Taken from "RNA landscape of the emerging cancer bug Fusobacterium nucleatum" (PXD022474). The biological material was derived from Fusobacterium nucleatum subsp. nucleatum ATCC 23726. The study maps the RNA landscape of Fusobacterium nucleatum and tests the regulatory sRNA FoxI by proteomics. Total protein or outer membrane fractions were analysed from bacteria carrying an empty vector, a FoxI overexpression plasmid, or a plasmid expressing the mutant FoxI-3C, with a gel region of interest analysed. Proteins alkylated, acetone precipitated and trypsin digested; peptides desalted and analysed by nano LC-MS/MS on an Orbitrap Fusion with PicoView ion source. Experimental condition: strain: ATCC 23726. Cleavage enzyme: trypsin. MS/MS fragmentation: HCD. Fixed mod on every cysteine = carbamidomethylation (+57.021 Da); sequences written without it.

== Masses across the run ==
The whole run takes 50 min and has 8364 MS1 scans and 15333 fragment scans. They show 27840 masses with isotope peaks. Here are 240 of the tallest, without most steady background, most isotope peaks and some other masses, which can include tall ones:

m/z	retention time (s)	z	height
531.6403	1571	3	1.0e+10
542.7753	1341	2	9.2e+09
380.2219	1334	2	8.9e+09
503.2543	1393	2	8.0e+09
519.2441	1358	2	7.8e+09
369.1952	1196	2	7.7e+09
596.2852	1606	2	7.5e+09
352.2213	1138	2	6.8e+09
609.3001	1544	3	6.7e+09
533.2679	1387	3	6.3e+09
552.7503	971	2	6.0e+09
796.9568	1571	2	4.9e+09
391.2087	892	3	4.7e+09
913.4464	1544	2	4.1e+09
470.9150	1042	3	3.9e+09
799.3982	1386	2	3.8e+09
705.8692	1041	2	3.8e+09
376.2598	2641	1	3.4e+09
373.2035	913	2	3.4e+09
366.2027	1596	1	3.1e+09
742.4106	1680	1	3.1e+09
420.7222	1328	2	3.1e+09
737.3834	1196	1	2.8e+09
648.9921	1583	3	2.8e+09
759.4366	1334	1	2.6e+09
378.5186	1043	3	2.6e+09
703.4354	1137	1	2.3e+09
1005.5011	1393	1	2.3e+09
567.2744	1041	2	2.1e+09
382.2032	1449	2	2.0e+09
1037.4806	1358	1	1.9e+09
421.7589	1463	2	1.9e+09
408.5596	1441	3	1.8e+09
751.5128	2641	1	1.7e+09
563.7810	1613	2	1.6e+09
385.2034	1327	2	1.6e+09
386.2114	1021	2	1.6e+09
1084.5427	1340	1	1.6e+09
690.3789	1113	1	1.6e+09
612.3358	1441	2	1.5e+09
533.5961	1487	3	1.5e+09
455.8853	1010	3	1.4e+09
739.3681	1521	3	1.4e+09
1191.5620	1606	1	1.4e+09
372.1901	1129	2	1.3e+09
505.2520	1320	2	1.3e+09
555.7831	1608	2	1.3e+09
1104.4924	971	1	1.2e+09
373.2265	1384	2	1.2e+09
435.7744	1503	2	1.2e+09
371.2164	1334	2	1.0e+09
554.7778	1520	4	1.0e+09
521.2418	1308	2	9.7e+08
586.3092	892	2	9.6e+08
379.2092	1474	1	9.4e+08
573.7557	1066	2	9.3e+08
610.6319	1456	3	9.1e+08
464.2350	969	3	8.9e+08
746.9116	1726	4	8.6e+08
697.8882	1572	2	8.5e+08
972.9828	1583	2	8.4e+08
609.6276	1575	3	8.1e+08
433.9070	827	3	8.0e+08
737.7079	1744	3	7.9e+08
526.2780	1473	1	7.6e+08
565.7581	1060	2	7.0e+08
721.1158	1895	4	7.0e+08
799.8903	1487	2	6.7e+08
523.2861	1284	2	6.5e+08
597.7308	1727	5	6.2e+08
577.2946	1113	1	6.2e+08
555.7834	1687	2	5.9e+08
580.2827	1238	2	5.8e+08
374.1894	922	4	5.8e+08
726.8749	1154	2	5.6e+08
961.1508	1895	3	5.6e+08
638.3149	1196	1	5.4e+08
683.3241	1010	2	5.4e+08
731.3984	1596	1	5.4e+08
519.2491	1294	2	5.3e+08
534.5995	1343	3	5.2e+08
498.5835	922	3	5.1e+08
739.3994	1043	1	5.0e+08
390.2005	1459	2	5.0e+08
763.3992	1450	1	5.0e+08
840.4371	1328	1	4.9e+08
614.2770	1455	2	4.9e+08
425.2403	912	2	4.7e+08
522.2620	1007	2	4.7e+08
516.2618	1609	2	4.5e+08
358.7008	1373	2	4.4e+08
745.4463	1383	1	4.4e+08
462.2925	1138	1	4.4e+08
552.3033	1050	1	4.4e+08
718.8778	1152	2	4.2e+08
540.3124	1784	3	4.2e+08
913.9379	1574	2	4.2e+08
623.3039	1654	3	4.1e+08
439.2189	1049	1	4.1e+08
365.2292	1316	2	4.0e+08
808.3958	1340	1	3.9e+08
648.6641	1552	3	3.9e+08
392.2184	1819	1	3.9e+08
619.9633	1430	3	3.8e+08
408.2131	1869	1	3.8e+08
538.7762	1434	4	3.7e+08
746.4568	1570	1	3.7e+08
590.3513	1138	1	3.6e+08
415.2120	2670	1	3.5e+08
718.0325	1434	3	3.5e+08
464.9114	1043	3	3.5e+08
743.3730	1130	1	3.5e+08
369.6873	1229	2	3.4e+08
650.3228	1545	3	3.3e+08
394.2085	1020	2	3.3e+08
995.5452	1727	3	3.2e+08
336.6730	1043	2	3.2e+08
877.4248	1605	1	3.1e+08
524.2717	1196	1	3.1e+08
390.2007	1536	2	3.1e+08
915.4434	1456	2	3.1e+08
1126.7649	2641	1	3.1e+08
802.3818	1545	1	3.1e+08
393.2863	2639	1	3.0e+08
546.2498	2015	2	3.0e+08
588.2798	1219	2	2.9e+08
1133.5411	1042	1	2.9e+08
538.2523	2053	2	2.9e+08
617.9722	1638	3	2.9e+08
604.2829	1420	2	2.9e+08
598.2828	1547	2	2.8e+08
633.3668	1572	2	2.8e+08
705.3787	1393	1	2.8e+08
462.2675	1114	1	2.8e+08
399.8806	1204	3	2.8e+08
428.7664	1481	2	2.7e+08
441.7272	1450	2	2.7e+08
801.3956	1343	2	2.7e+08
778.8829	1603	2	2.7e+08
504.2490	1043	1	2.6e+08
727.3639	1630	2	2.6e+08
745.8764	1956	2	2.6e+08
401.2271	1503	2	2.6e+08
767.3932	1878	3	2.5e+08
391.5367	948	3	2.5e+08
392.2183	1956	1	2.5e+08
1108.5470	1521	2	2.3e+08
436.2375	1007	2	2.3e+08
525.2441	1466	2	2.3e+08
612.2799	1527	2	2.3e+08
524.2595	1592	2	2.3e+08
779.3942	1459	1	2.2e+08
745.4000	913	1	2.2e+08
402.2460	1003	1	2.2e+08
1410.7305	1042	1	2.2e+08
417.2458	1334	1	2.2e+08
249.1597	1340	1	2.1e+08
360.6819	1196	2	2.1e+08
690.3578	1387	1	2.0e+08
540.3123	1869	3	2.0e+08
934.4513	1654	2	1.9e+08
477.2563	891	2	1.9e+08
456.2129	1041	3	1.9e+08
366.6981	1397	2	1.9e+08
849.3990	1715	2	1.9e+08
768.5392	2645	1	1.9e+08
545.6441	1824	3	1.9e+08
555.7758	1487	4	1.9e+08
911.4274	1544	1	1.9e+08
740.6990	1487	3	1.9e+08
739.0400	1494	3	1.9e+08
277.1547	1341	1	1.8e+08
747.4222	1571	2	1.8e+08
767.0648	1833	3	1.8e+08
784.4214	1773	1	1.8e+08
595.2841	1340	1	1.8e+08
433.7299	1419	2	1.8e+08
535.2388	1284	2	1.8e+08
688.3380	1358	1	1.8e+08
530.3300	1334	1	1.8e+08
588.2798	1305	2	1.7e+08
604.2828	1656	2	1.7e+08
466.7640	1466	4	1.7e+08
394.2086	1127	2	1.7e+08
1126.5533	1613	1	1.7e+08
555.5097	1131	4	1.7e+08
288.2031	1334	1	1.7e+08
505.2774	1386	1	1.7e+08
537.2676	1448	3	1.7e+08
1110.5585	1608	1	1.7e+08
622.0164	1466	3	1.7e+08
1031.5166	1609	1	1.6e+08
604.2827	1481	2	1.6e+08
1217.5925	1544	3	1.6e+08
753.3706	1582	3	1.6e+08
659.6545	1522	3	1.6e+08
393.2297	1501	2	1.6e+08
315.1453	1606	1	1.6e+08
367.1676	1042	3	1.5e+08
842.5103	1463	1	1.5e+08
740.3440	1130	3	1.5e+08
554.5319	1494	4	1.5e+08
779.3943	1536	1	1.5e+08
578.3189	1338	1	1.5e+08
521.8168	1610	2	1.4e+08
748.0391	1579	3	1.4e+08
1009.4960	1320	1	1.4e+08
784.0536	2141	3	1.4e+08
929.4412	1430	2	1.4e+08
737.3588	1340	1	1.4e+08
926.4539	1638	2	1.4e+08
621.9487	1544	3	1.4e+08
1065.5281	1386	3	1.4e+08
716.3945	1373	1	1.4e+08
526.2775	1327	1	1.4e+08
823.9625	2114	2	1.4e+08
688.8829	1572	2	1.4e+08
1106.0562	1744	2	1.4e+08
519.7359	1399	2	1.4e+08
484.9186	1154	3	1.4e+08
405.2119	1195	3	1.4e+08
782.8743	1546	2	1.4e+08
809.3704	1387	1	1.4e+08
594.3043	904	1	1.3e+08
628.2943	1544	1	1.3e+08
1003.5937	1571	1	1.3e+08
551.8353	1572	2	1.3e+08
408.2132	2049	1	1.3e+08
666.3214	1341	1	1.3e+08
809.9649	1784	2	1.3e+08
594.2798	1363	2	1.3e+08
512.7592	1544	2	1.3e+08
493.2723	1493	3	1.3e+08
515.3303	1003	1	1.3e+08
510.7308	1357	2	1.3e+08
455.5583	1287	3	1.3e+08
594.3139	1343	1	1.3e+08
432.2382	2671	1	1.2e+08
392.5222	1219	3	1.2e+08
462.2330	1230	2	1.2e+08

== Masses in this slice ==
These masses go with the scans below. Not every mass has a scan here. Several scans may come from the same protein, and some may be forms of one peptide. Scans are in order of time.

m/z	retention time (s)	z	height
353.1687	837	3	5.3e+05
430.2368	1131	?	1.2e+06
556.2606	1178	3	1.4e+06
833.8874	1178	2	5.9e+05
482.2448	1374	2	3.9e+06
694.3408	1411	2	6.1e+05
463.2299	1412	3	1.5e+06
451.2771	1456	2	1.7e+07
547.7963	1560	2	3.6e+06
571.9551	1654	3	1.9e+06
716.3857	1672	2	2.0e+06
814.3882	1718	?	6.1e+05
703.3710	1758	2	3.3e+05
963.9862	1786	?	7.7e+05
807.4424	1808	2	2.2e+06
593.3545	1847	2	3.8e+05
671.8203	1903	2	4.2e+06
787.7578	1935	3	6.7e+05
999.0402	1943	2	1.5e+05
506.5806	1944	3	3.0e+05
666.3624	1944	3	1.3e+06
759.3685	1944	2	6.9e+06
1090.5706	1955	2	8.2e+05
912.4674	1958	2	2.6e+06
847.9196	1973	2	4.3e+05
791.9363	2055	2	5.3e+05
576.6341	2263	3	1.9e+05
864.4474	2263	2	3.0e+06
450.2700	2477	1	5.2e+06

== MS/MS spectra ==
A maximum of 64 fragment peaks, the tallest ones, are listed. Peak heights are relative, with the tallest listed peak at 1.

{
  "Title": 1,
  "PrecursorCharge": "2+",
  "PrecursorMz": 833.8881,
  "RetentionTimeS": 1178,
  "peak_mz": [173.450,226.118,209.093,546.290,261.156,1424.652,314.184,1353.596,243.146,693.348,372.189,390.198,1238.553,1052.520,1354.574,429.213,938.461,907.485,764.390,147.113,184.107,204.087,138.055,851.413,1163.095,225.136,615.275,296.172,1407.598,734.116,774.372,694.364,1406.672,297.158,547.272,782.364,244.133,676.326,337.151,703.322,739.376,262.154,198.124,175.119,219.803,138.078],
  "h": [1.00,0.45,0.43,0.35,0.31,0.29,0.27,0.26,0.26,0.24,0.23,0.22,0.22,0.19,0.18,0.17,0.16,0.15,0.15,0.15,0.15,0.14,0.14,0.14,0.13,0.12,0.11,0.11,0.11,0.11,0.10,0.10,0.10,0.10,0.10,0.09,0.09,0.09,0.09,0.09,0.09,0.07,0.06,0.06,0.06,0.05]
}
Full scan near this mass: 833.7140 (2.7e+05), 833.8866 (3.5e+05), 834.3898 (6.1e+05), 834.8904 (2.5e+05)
Possible sequences:
  NKADGENSSAFGVENK 0.99
Explained peaks: 147.11: y1; 225.14: b2-H2O; 226.12: b2-NH3; 243.15: b2; 244.13: y2-NH3; 261.16: y2; 296.17: b3-H2O; 297.16: b3-NH3; 314.18: b3; 372.19: y3-H2O; 390.20: y3; 429.21: b4; 546.29: y5; 615.28: b6; 676.33: y6-NH3; 693.35: y6; 764.39: y7; 851.41: y8; 938.46: y9; 1052.52: y10; 1238.55: y12; 1353.60: y13; 1407.60: y14-NH3; 1424.65: y14

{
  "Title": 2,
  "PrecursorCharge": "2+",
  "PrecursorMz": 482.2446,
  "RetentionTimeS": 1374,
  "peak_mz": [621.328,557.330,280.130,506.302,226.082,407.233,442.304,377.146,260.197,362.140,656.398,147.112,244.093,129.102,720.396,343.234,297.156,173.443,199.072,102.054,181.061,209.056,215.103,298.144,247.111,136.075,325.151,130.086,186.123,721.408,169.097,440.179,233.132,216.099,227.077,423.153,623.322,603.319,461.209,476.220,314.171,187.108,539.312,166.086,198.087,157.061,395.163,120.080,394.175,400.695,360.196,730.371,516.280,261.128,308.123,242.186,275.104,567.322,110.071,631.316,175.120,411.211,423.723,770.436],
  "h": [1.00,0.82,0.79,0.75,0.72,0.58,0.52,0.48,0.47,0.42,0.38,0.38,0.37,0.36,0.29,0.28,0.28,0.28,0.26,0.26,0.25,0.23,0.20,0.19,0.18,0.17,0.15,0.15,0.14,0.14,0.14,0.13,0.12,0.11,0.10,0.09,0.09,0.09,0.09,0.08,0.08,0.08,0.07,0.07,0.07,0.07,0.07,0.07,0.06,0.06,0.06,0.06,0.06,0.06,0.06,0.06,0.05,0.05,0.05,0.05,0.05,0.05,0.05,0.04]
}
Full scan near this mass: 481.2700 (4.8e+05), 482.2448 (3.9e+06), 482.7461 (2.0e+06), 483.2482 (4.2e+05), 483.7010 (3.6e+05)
Possible sequences:
  ENVDVM(ox)LK 0.99
Explained peaks: 102.05: a1; 129.10: y1-H2O; 130.09: y1-NH3; 147.11: y1; 216.10: a2; 226.08: b2-H2O; 242.19: y2-H2O; 244.09: b2; 260.20: y2; 314.17: int(VDV); 325.15: b3-H2O; 343.23: y3-CH4SO; 360.20: int(VM(ox)L); 362.14: int(DVM(ox)); 407.23: y3; 440.18: b4-H2O; 442.30: y4-CH4SO; 461.21: int(VDVM(ox)); 506.30: y4; 557.33: y5-CH4SO; 603.32: y5-H2O; 621.33: y5; 656.40: y6-CH4SO; 720.40: y6

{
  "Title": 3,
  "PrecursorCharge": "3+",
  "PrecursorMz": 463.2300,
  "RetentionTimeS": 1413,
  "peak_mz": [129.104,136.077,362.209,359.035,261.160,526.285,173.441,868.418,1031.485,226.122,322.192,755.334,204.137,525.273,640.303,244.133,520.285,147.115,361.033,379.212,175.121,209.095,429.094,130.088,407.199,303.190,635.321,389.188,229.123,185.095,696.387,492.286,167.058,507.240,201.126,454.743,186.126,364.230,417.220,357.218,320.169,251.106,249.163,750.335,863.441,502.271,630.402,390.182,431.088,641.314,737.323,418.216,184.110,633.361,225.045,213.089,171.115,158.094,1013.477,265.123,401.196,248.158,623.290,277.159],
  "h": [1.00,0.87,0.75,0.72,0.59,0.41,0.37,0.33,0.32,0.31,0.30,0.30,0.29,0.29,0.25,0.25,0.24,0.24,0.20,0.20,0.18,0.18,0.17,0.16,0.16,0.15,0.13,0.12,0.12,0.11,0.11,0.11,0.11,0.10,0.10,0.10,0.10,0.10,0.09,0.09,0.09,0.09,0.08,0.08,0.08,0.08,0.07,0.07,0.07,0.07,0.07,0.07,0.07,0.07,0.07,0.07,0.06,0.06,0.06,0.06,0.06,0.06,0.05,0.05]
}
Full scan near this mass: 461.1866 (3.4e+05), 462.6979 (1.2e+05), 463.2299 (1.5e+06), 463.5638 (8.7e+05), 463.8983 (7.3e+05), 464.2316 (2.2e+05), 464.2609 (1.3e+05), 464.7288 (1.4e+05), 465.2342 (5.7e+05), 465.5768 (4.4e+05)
Possible sequences:
  LDKYLDDYTGGK 0.99
Explained peaks: 129.10: y1-H2O; 130.09: y1-NH3; 136.08: immonium Y; 147.12: y1; 186.13: y2-H2O; 201.13: a2; 204.14: y2; 229.12: b2; 244.13: y3-NH3; 249.16: int(YL-CO); 261.16: y3; 265.12: int(YT); 277.16: int(YL); 357.22: b3; 362.21: y4; 407.20: int(DKY); 492.29: a4; 502.27: b4-H2O; 507.24: y9-H2O++; 520.29: b4; 525.27: y5; 640.30: y6; 737.32: y7-H2O; 755.33: y7; 868.42: y8; 1013.48: y9-H2O; 1031.49: y9

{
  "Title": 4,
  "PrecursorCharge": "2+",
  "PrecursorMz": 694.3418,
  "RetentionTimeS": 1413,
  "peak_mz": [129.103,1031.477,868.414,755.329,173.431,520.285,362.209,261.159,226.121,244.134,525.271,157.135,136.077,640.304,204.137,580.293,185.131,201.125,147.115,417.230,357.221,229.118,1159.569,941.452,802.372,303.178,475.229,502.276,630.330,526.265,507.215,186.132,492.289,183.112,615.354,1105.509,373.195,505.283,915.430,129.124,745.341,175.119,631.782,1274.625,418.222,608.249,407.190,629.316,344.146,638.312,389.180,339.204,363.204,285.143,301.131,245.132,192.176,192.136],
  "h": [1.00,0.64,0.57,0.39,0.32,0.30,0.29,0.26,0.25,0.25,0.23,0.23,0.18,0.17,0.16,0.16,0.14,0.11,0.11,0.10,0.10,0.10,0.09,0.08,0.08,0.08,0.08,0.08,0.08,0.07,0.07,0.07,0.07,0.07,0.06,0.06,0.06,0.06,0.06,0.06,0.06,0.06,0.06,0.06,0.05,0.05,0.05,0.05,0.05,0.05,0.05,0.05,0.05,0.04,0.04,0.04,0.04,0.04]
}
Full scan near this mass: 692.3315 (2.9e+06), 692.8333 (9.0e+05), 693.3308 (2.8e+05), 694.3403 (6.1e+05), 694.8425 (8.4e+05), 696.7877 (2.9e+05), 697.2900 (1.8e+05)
Same neutral mass as scan 3, in a different charge state and at about the same time. Shared peaks include scan 3's y2, y3, y4, y5, y6, y7, y8 and y9.
Possible sequences:
  LDKYLDDYTGGK 0.99
Explained peaks: 129.10: y1-H2O; 136.08: immonium Y; 147.12: y1; 201.13: a2; 204.14: y2; 229.12: b2; 244.13: y3-NH3; 261.16: y3; 339.20: b3-H2O; 344.15: int(LDD); 357.22: b3; 362.21: y4; 492.29: a4; 502.28: b4-H2O; 507.22: int(YLDD); 520.29: b4; 525.27: y5; 580.29: y10++; 615.35: b5-H2O; 640.30: y6; 755.33: y7; 868.41: y8; 1031.48: y9; 1159.57: y10; 1274.63: y11

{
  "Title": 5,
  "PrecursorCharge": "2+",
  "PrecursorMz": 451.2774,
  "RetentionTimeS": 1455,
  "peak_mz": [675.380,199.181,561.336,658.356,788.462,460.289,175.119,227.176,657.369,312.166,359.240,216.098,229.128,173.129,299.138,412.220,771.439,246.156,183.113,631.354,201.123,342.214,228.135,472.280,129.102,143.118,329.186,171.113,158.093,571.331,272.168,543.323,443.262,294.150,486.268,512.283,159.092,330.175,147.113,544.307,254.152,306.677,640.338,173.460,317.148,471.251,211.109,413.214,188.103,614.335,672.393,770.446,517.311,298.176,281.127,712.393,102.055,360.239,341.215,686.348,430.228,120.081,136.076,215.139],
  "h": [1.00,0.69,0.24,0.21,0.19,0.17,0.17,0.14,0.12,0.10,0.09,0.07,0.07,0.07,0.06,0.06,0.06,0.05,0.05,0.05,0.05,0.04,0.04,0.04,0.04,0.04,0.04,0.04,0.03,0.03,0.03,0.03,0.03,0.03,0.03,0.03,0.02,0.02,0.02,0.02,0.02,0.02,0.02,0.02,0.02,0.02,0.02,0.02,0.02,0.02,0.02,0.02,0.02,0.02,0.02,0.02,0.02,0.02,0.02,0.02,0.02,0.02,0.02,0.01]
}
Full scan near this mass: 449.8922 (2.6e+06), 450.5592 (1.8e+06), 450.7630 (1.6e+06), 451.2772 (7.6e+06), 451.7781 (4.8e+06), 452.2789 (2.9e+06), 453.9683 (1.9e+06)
Possible sequences:
  LLNTTLAR 0.99
Explained peaks: 158.09: y1-NH3; 175.12: y1; 188.10: int(NT-CO); 199.18: a2; 215.14: int(TL); 216.10: int(NT); 227.18: b2; 228.14: int(LN); 229.13: y2-NH3; 246.16: y2; 272.17: y5-H2O++; 317.15: int(NTT); 329.19: y6-H2O++; 341.22: b3; 342.21: y3-NH3; 359.24: y3; 430.23: int(LNTT); 443.26: y4-NH3; 460.29: y4; 544.31: y5-NH3; 561.34: y5; 657.37: y6-H2O; 658.36: y6-NH3; 675.38: y6; 770.45: y7-H2O; 771.44: y7-NH3; 788.46: y7

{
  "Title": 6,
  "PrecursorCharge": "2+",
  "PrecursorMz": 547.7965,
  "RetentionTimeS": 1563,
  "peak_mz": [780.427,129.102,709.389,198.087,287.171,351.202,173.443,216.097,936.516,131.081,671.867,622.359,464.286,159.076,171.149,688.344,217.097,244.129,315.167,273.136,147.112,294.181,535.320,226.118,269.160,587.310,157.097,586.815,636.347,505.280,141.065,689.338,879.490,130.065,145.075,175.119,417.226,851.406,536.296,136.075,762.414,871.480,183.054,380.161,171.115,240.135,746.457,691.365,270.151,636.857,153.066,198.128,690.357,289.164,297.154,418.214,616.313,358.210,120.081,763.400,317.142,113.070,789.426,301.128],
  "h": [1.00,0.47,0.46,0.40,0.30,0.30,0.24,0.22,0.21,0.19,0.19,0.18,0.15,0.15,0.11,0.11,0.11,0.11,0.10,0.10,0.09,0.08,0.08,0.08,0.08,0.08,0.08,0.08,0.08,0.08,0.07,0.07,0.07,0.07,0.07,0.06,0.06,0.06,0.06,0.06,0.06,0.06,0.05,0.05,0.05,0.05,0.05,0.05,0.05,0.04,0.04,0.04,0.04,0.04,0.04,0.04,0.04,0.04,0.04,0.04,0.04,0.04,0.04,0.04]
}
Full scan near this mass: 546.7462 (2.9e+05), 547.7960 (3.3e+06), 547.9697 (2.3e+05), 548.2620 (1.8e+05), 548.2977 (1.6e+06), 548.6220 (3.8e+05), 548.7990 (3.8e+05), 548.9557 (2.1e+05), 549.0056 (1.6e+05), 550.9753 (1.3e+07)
Possible sequences:
  ASGVASSALGFK 0.99
Explained peaks: 120.08: immonium F; 129.10: y1-H2O; 131.08: a2; 141.07: b2-H2O; 147.11: y1; 157.10: int(GV); 159.08: b2; 171.12: int(VA); 198.09: b3-H2O; 216.10: b3; 226.12: int(SGV-H2O); 244.13: int(SGV); 287.17: a4; 294.18: y2; 297.15: b4-H2O; 315.17: b4; 351.20: y3; 464.29: y4; 535.32: y5; 622.36: y6; 691.37: y7-H2O; 709.39: y7; 762.41: y8-H2O; 763.40: y8-NH3; 780.43: y8; 879.49: y9; 936.52: y10

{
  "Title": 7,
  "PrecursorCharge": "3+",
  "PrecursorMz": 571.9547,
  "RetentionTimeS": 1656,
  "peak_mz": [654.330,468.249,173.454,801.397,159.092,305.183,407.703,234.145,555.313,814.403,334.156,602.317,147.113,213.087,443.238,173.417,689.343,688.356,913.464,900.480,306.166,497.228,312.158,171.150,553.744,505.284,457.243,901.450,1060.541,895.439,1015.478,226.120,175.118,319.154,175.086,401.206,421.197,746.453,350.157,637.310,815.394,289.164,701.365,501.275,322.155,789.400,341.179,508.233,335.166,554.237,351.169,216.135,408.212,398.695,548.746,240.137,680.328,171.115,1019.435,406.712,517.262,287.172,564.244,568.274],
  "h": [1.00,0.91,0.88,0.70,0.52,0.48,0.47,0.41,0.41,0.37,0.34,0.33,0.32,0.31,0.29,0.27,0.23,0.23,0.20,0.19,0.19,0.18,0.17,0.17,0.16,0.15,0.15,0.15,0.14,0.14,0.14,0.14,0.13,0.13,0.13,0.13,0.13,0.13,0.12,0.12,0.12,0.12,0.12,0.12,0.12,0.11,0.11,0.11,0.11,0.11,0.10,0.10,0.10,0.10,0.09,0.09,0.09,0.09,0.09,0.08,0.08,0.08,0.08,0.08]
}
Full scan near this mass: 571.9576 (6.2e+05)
Possible sequences:
  DKKETPDVFWYASK 0.99
Explained peaks: 147.11: y1; 159.09: immonium W; 213.09: int(PD); 216.14: a2; 226.12: b2-H2O; 234.15: y2; 287.17: y3-H2O; 305.18: y3; 312.16: int(PDV); 319.15: y5-NH3++; 334.16: int(FW); 341.18: b6-H2O++; 398.70: b7-H2O++; 401.21: y6++; 407.70: b7++; 457.24: b8++; 468.25: y4; 501.28: b4; 602.32: b5; 637.31: y5-NH3; 654.33: y5; 801.40: y6; 814.40: b7; 895.44: b8-H2O; 900.48: y7; 913.46: b8; 1015.48: y8; 1060.54: b9

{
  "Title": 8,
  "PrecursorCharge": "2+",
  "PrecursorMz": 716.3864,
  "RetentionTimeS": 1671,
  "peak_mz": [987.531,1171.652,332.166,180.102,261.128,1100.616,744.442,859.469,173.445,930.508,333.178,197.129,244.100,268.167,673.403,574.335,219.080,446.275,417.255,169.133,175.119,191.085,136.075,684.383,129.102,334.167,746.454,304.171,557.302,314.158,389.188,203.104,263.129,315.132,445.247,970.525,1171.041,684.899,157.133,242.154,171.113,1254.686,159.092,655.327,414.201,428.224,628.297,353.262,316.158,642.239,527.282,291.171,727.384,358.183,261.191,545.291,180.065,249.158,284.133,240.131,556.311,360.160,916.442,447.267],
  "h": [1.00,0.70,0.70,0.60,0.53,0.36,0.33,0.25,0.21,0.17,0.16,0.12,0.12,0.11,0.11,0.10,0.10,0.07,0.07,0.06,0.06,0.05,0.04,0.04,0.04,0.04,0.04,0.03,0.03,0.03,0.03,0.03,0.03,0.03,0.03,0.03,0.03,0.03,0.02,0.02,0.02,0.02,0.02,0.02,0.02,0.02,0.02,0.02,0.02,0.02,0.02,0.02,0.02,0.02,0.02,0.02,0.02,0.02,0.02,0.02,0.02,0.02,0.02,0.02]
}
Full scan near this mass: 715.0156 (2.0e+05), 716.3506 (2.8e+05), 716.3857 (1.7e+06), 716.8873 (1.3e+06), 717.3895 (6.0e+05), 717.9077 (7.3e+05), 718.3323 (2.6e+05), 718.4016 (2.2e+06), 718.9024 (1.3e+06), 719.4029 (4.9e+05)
Possible sequences:
  IM(ox)ALGADAVQLGTR 0.99
Explained peaks: 171.11: int(LG); 175.12: y1; 191.09: int(M(ox)A-CO); 197.13: b2-CH4SO; 219.08: int(M(ox)A); 242.15: int(QL); 261.13: b2; 268.17: b3-CH4SO; 304.17: a3; 314.16: b3-H2O; 315.13: int(GADA); 332.17: b3; 389.19: int(M(ox)ALG); 414.20: int(DAVQ); 417.26: a4; 445.25: b4; 446.28: y4; 557.30: y5-NH3; 574.34: y5; 673.40: y6; 744.44: y7; 859.47: y8; 930.51: y9; 987.53: y10; 1100.62: y11; 1171.65: y12; 1254.69: y13-CH4SO

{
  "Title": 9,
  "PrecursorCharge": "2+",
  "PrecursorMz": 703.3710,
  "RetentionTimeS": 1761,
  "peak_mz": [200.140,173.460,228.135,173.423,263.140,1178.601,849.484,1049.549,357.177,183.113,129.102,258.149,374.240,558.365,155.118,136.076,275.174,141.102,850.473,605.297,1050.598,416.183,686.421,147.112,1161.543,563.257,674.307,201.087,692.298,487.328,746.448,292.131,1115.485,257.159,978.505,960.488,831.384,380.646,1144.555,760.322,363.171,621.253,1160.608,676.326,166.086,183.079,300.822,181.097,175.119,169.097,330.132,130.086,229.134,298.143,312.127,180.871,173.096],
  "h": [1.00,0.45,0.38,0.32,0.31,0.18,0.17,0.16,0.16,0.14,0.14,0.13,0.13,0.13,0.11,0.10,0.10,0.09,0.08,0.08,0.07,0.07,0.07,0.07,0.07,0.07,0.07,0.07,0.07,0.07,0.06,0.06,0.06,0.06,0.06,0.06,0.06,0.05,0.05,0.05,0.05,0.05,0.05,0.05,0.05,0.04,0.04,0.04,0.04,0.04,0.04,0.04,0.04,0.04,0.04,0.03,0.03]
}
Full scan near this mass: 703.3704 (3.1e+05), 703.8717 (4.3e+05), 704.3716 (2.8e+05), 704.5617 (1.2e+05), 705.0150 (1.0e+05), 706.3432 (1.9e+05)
Possible sequences:
  NIEAEYQALVQK 0.99
Explained peaks: 129.10: y1-H2O; 130.09: y1-NH3; 136.08: immonium Y; 147.11: y1; 200.14: a2; 201.09: int(EA); 228.14: b2; 257.16: y2-H2O; 258.15: y2-NH3; 275.17: y2; 292.13: int(YQ); 330.13: int(EAE); 357.18: b3; 374.24: y3; 487.33: y4; 558.37: y5; 686.42: y6; 849.48: y7; 1049.55: y9; 1160.61: y10-H2O; 1178.60: y10

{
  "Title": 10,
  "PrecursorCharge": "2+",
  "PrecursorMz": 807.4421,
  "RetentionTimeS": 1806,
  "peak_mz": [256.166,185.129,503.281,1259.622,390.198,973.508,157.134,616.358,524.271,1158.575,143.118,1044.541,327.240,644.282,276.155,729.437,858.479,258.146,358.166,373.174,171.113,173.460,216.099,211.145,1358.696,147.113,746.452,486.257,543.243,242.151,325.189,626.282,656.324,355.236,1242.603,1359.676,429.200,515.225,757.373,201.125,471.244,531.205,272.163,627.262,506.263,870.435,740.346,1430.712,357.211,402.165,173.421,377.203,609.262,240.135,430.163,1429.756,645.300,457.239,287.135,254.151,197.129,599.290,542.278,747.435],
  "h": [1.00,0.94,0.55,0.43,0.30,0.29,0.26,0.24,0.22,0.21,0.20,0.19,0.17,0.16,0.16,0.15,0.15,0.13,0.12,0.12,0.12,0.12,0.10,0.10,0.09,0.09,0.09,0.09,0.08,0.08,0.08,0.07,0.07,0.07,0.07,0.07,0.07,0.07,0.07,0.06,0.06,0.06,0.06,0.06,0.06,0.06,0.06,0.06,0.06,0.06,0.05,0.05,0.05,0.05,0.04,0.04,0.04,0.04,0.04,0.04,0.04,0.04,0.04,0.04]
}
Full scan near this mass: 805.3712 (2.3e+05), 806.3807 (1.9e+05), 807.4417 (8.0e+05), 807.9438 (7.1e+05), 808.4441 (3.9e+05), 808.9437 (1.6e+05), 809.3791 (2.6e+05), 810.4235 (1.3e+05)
Possible sequences:
  IAAVTNADELILNEK 0.99
Explained peaks: 143.12: int(AV-CO); 147.11: y1; 157.13: a2; 171.11: int(AV); 185.13: b2; 201.13: int(VT); 216.10: int(TN); 242.15: int(AAV); 256.17: b3; 258.15: y2-H2O; 276.16: y2; 287.14: int(TNA); 327.24: a4; 355.24: b4; 373.17: y3-NH3; 390.20: y3; 402.17: int(TNAD); 429.20: int(ADEL); 471.24: int(DELI); 486.26: y4-NH3; 503.28: y4; 616.36: y5; 729.44: y6; 858.48: y7; 973.51: y8; 1044.54: y9; 1242.60: y11-NH3; 1358.70: y12; 1429.76: y13

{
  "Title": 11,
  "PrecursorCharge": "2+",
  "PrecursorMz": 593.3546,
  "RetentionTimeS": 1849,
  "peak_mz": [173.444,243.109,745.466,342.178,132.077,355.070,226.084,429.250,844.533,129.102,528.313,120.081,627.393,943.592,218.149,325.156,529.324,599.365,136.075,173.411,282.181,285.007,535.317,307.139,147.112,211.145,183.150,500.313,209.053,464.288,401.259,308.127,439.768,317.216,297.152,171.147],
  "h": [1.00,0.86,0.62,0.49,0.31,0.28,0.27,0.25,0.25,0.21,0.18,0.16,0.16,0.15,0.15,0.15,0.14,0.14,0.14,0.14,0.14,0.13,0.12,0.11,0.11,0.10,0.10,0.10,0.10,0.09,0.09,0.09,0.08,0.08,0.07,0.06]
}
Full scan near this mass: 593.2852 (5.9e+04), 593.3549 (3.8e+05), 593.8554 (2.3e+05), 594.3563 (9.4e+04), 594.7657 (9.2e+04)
Possible sequences:
  NQVVPIAFVAK 0.99
Explained peaks: 120.08: immonium F; 129.10: y1-H2O; 147.11: y1; 183.15: int(PI-CO); 211.15: int(PI); 218.15: y2; 226.08: b2-NH3; 243.11: b2; 282.18: int(PIA); 317.22: y3; 325.16: b3-NH3; 342.18: b3; 429.25: int(PIAF); 464.29: y4; 535.32: y5; 745.47: y7; 844.53: y8; 943.59: y9

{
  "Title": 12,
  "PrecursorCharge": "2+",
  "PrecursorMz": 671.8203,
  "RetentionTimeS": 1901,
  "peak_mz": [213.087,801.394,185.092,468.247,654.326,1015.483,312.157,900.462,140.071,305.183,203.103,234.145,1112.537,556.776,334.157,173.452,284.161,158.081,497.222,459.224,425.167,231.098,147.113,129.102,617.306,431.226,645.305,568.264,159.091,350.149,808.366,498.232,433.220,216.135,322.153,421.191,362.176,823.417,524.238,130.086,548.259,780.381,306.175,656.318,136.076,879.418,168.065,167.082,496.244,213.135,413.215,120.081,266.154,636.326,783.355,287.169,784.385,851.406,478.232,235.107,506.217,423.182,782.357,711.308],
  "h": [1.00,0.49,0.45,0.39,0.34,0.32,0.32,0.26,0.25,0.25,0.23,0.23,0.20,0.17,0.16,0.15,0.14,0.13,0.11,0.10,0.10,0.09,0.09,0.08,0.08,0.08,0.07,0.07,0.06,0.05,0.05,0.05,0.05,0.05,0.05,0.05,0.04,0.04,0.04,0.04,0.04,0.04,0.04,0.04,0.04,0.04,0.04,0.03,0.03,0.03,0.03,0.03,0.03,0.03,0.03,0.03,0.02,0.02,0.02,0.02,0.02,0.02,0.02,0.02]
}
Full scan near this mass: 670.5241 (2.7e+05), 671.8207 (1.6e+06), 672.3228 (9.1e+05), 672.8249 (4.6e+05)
Compared with scan 7, the neutral mass is about 371.22 Da lighter. Recurring here: that scan's y1, y2, y3, y4, y5, y6, y7 and y8. Moved by the same mass: that scan's b5 to 231.10 (b2 here).
Possible sequences:
  ETPDVFWYASK 0.99
Explained peaks: 120.08: immonium F; 129.10: y1-H2O; 130.09: y1-NH3; 136.08: immonium Y; 147.11: y1; 159.09: immonium W; 203.10: a2; 213.09: b2-H2O; 216.14: y2-H2O; 231.10: b2; 234.15: y2; 235.11: int(YA); 287.17: y3-H2O; 305.18: y3; 312.16: int(PDV); 322.15: int(WY-CO); 334.16: int(FW); 350.15: int(WY); 425.17: b4-H2O; 459.22: int(PDVF); 468.25: y4; 497.22: int(FWY); 524.24: b5-H2O; 548.26: y9-NH3++; 556.78: y9++; 645.31: int(PDVFW); 654.33: y5; 801.39: y6; 808.37: int(PDVFWY); 900.46: y7; 1015.48: y8; 1112.54: y9

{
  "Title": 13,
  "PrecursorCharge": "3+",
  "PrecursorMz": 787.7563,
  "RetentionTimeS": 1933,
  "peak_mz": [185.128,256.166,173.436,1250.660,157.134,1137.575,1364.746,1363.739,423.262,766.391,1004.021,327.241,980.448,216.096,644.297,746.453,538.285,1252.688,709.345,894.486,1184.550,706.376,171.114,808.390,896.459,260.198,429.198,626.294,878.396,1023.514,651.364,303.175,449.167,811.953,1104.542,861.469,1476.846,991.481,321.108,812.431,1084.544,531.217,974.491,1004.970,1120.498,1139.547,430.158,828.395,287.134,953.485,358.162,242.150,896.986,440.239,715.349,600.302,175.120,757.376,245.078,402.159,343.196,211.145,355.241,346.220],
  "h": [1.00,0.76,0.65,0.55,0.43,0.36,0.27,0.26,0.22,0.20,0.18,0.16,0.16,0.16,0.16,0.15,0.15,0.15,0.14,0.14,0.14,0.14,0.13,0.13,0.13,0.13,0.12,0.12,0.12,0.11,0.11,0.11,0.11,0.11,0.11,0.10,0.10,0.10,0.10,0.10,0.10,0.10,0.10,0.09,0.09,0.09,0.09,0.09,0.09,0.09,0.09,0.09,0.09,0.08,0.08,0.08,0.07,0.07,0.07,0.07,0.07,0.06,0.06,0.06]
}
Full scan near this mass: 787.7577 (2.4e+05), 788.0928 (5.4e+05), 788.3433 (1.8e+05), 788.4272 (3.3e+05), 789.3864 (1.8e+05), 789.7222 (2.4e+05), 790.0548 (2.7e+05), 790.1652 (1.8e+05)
Compared with scan 10, this peptide measures about 747.38 Da heavier. The peaks in common include that scan's b2, b3 and b4. Moved by the same mass: that scan's y1 to 894.49 (y7 here), y3 to 1137.58 (y9 here), y4 to 1250.66 (y10 here), y5 to 1363.74 (y11 here), y6 to 1476.85 (y12 here).
Possible sequences:
  IAAVTNADELILNEKDIDYLK 0.99
Explained peaks: 157.13: a2; 171.11: int(AV); 185.13: b2; 216.10: int(TN); 242.15: int(AAV); 245.08: int(DE); 256.17: b3; 260.20: y2; 287.13: int(TNA); 327.24: a4; 343.20: int(AAVT); 355.24: b4; 358.16: int(DEL); 402.16: int(TNAD); 423.26: y3; 429.20: int(ADEL); 430.16: int(NADE); 538.29: y4; 651.36: y5; 766.39: y6; 894.49: y7; 896.46: y15++; 953.49: y16++; 1004.02: y17++; 1137.58: y9; 1250.66: y10; 1363.74: y11; 1364.75: y11 isotope; 1476.85: y12

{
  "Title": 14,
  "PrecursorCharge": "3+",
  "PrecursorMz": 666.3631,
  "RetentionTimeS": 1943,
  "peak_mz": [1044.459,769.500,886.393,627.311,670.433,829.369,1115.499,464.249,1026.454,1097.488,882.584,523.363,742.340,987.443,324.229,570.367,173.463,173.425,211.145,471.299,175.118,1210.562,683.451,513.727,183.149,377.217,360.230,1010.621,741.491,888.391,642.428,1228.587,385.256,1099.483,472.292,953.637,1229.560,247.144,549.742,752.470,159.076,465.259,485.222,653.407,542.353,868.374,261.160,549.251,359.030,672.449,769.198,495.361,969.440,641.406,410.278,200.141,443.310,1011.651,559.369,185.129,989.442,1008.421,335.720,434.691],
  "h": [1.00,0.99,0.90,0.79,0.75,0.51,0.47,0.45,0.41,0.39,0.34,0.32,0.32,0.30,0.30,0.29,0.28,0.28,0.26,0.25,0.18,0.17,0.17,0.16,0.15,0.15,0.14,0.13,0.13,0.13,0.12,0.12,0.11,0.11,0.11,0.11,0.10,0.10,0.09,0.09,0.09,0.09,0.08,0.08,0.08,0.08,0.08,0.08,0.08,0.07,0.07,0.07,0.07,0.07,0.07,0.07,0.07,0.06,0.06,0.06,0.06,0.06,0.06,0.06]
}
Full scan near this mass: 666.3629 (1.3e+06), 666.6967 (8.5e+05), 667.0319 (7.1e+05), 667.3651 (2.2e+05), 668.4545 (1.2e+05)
Possible sequences:
  KAPLIFVLAGTGSDYSTTR 0.99
Explained peaks: 159.08: int(GT); 175.12: y1; 183.15: int(PL-CO); 185.13: int(LA); 200.14: b2; 211.15: int(PL); 247.14: int(FV); 261.16: int(IF); 324.23: int(PLI); 335.72: b6++; 360.23: int(IFV); 377.22: y3; 385.26: b7++; 410.28: b4; 434.69: y8-H2O++; 464.25: y4; 471.30: int(PLIF); 485.22: y9-H2O++; 513.73: y10-H2O++; 523.36: b5; 549.25: y11-H2O++; 549.74: y11-NH3++; 570.37: int(PLIFV); 627.31: y5; 653.41: b6-NH3; 670.43: b6; 683.45: int(PLIFVL); 742.34: y6; 752.47: b7-NH3; 769.50: b7; 829.37: y7; 882.58: b8; 886.39: y8; 969.44: y9-H2O; 987.44: y9; 1026.45: y10-H2O; 1044.46: y10; 1097.49: y11-H2O; 1115.50: y11; 1228.59: y12

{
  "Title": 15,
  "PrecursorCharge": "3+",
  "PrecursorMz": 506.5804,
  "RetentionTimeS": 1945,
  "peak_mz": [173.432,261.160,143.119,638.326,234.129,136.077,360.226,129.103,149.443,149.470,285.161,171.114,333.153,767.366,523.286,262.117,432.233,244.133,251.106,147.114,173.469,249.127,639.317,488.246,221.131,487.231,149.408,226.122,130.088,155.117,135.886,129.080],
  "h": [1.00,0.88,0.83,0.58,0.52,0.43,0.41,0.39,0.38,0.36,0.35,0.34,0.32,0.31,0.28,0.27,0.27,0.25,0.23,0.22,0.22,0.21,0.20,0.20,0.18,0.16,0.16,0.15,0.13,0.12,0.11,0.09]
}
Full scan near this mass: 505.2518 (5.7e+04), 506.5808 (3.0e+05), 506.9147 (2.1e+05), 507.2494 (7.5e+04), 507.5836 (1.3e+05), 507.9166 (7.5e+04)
Possible sequences:
  AVNFATFEDYVNK 0.99
Explained peaks: 129.10: y1-H2O; 130.09: y1-NH3; 136.08: immonium Y; 143.12: a2; 147.11: y1; 171.11: b2; 221.13: int(TF-CO); 244.13: y2-NH3; 249.13: int(TF); 261.16: y2; 285.16: b3; 360.23: y3; 432.23: b4; 523.29: y4; 638.33: y5; 767.37: y6

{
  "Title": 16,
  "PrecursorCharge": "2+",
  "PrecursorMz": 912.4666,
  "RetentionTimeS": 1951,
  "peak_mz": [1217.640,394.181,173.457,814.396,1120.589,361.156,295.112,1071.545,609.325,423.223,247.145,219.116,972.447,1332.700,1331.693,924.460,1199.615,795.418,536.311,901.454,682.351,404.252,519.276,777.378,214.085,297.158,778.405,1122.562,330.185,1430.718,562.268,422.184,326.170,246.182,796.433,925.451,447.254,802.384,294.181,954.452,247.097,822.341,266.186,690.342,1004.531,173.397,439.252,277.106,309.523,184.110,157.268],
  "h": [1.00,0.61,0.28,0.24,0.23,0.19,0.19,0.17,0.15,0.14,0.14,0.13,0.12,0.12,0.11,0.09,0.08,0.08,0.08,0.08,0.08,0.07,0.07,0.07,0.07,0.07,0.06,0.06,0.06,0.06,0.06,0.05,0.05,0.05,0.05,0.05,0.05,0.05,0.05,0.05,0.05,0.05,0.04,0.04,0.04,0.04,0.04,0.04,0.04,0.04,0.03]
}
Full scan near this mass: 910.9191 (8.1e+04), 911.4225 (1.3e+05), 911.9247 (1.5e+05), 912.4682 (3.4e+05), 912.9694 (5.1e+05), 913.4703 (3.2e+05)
Possible sequences:
  VFM(ox)VNPPVELYDSAVK 0.99
Explained peaks: 246.18: y2; 247.15: b2; 294.18: int(PPV); 295.11: int(FM(ox)); 326.17: int(PVE); 361.16: int(M(ox)VN); 394.18: b3; 404.25: y4; 423.22: int(PPVE); 439.25: int(PVEL); 519.28: y5; 536.31: int(PPVEL); 609.33: y11++; 682.35: y6; 778.41: y7-NH3; 795.42: y7; 924.46: y8; 1120.59: y10; 1199.62: y11-H2O; 1217.64: y11; 1331.69: y12; 1332.70: y12 isotope

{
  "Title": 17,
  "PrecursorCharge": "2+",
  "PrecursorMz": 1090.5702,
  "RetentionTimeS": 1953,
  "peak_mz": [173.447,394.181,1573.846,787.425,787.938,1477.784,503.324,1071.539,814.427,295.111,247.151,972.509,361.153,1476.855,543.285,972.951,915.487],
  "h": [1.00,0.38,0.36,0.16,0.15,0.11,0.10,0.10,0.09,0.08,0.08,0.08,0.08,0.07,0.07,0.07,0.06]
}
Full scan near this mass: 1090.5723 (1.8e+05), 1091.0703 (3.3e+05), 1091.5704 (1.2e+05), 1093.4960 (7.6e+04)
Against scan 16, the neutral mass is about 356.21 Da heavier. Recurring here: that scan's b3. Moved by the same mass, divided by the ion's charge: scan 16's y11 to 1573.85 (y14 here), y11++ to 787.43 (y14++ here).
Possible sequences:
  VFM(ox)VNPPVELYDSAVKLDK 0.60
Explained peaks: 361.15: int(M(ox)VN); 394.18: b3; 503.32: y4; 787.43: y14++; 1573.85: y14

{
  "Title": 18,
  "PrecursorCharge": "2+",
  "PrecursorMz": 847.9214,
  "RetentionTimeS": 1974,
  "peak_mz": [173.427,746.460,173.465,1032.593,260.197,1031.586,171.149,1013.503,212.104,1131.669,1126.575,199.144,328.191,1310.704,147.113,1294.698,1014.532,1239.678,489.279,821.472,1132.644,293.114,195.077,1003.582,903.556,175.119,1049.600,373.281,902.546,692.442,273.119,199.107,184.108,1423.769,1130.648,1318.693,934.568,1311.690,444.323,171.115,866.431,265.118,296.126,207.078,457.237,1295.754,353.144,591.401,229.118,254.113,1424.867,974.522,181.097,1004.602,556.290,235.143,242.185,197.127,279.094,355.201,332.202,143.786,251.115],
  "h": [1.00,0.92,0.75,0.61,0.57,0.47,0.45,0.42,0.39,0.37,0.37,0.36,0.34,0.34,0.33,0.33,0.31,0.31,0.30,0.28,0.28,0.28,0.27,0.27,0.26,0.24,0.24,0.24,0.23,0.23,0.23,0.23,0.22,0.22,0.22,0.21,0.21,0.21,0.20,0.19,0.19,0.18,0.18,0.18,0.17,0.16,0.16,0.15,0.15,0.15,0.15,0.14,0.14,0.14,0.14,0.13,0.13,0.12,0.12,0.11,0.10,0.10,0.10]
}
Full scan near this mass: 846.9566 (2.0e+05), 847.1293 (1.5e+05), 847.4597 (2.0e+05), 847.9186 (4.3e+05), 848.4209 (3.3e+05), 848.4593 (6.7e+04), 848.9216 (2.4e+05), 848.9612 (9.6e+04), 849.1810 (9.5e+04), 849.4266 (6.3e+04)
Possible sequences:
  NPTGEM(ox)DLETFAILK 0.99
Explained peaks: 147.11: y1; 184.11: a2; 195.08: b2-NH3; 212.10: b2; 242.19: y2-H2O; 260.20: y2; 296.13: b3-NH3; 353.14: b4-NH3; 373.28: y3; 444.32: y4; 692.44: y6; 821.47: y7; 934.57: y8; 1031.59: y9-H2O; 1049.60: y9; 1318.69: y12-CH4SO
Further peaks fit a co-eluting peptide: SANIALLFYVDGEKR, 2+, precursor 848.46. Ions: 175.12: y1; 273.12: b3; 489.28: y4; 1013.50: y8; 1239.68: y10

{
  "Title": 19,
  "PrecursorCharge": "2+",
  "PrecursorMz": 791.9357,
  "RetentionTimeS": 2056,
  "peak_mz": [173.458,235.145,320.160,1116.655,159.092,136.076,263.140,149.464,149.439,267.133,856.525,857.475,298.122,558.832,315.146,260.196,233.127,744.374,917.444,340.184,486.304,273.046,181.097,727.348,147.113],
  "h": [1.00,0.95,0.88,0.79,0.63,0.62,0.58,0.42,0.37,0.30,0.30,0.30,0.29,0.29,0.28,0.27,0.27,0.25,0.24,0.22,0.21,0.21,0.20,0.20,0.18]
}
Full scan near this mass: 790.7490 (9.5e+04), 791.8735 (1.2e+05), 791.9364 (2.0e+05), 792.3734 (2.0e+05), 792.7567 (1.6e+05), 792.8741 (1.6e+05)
Possible sequences:
  VYGFPYLQNQLIK 0.99
Explained peaks: 136.08: immonium Y; 147.11: y1; 235.15: a2; 260.20: y2; 263.14: b2; 320.16: b3; 558.83: y9++; 727.35: b6; 744.37: int(PYLQNQ); 856.53: y7; 1116.66: y9

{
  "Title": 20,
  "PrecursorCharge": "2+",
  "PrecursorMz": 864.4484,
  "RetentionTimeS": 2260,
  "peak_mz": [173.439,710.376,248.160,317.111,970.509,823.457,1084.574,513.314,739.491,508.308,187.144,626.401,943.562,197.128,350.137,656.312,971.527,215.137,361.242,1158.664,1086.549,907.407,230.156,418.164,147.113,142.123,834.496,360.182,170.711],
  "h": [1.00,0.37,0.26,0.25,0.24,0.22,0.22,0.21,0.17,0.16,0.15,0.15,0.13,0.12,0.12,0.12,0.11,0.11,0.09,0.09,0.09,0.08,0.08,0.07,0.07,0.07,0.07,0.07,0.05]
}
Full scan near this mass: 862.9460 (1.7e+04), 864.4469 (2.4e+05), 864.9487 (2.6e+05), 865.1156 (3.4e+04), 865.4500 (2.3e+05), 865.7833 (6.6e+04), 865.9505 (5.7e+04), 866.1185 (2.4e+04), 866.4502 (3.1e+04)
Possible sequences:
  LTSNDLNFISDFITK 0.99
Explained peaks: 147.11: y1; 187.14: a2; 197.13: b2-H2O; 215.14: b2; 248.16: y2; 317.11: int(SND); 350.14: int(SDF); 361.24: y3; 508.31: y4; 710.38: y6; 823.46: y7; 970.51: y8; 1084.57: y9

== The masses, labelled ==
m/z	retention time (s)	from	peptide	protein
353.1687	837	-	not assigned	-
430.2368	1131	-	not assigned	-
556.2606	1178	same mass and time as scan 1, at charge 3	NKADGENSSAFGVENK	Hep/Hag repeat protein (D5RET6)
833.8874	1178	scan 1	NKADGENSSAFGVENK	Hep/Hag repeat protein (D5RET6)
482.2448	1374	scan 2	ENVDVM(ox)LK	Serine/threonine protein kinase (D5RFX9)
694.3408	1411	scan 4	LDKYLDDYTGGK	Serine/threonine protein kinase (D5RFX9)
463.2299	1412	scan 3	LDKYLDDYTGGK	Serine/threonine protein kinase (D5RFX9)
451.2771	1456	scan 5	LLNTTLAR	Serine/threonine protein kinase (D5RFX9)
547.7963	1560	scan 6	ASGVASSALGFK	Hep/Hag repeat protein (D5RET6)
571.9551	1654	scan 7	DKKETPDVFWYASK	Serine/threonine protein kinase (D5RFX9)
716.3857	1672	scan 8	IM(ox)ALGADAVQLGTR	Oxidoreductase, 2-nitropropane dioxygenase family protein (D5RAS2)
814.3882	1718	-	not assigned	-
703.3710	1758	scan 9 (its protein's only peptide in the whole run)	NIEAEYQALVQK	Adhesion protein FadA (A0ABN5J1J2) (rests on one peptide)
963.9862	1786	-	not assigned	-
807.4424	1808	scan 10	IAAVTNADELILNEK	Serine/threonine protein kinase (D5RFX9)
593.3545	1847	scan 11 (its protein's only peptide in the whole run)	NQVVPIAFVAK	tonB (rests on one peptide)
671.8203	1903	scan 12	ETPDVFWYASK	Serine/threonine protein kinase (D5RFX9)
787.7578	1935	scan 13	IAAVTNADELILNEKDIDYLK	Serine/threonine protein kinase (D5RFX9)
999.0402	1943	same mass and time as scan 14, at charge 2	KAPLIFVLAGTGSDYSTTR	Serine/threonine protein kinase (D5RFX9)
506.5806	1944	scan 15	AVNFATFEDYVNK	Serine/threonine protein kinase (D5RFX9)
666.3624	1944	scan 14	KAPLIFVLAGTGSDYSTTR	Serine/threonine protein kinase (D5RFX9)
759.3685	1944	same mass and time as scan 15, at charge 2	AVNFATFEDYVNK	Serine/threonine protein kinase (D5RFX9)
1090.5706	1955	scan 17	VFM(ox)VNPPVELYDSAVKLDK (uncertain)	Serine/threonine protein kinase (D5RFX9), if the peptide is right
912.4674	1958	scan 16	VFM(ox)VNPPVELYDSAVK	Serine/threonine protein kinase (D5RFX9)
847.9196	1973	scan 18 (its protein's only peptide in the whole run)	NPTGEM(ox)DLETFAILK	amiD (rests on one peptide)
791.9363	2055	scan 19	VYGFPYLQNQLIK	Capsule polysaccharide biosynthesis protein (D5RFG4)
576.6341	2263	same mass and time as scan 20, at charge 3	LTSNDLNFISDFITK	Serine/threonine protein kinase (D5RFX9)
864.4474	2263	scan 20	LTSNDLNFISDFITK	Serine/threonine protein kinase (D5RFX9)
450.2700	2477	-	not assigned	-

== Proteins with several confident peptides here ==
- Scans 1 and 6: 2 peptides of Hep/Hag repeat protein (HMPREF0397_1721, D5RET6). These scans cover residues 226-253 of its 456 residues.
- Scans 2, 3, 4, 5, 7, 10, 12, 13, 14, 15, 16 and 20: 11 peptides of Serine/threonine protein kinase (HMPREF0397_2114, D5RFX9). These scans cover residues 59-72, 84-102, 198-225, 232-239, 280-294, 317-329, 366-386 and 409-416 of its 427 residues. Scan 17 may belong here too.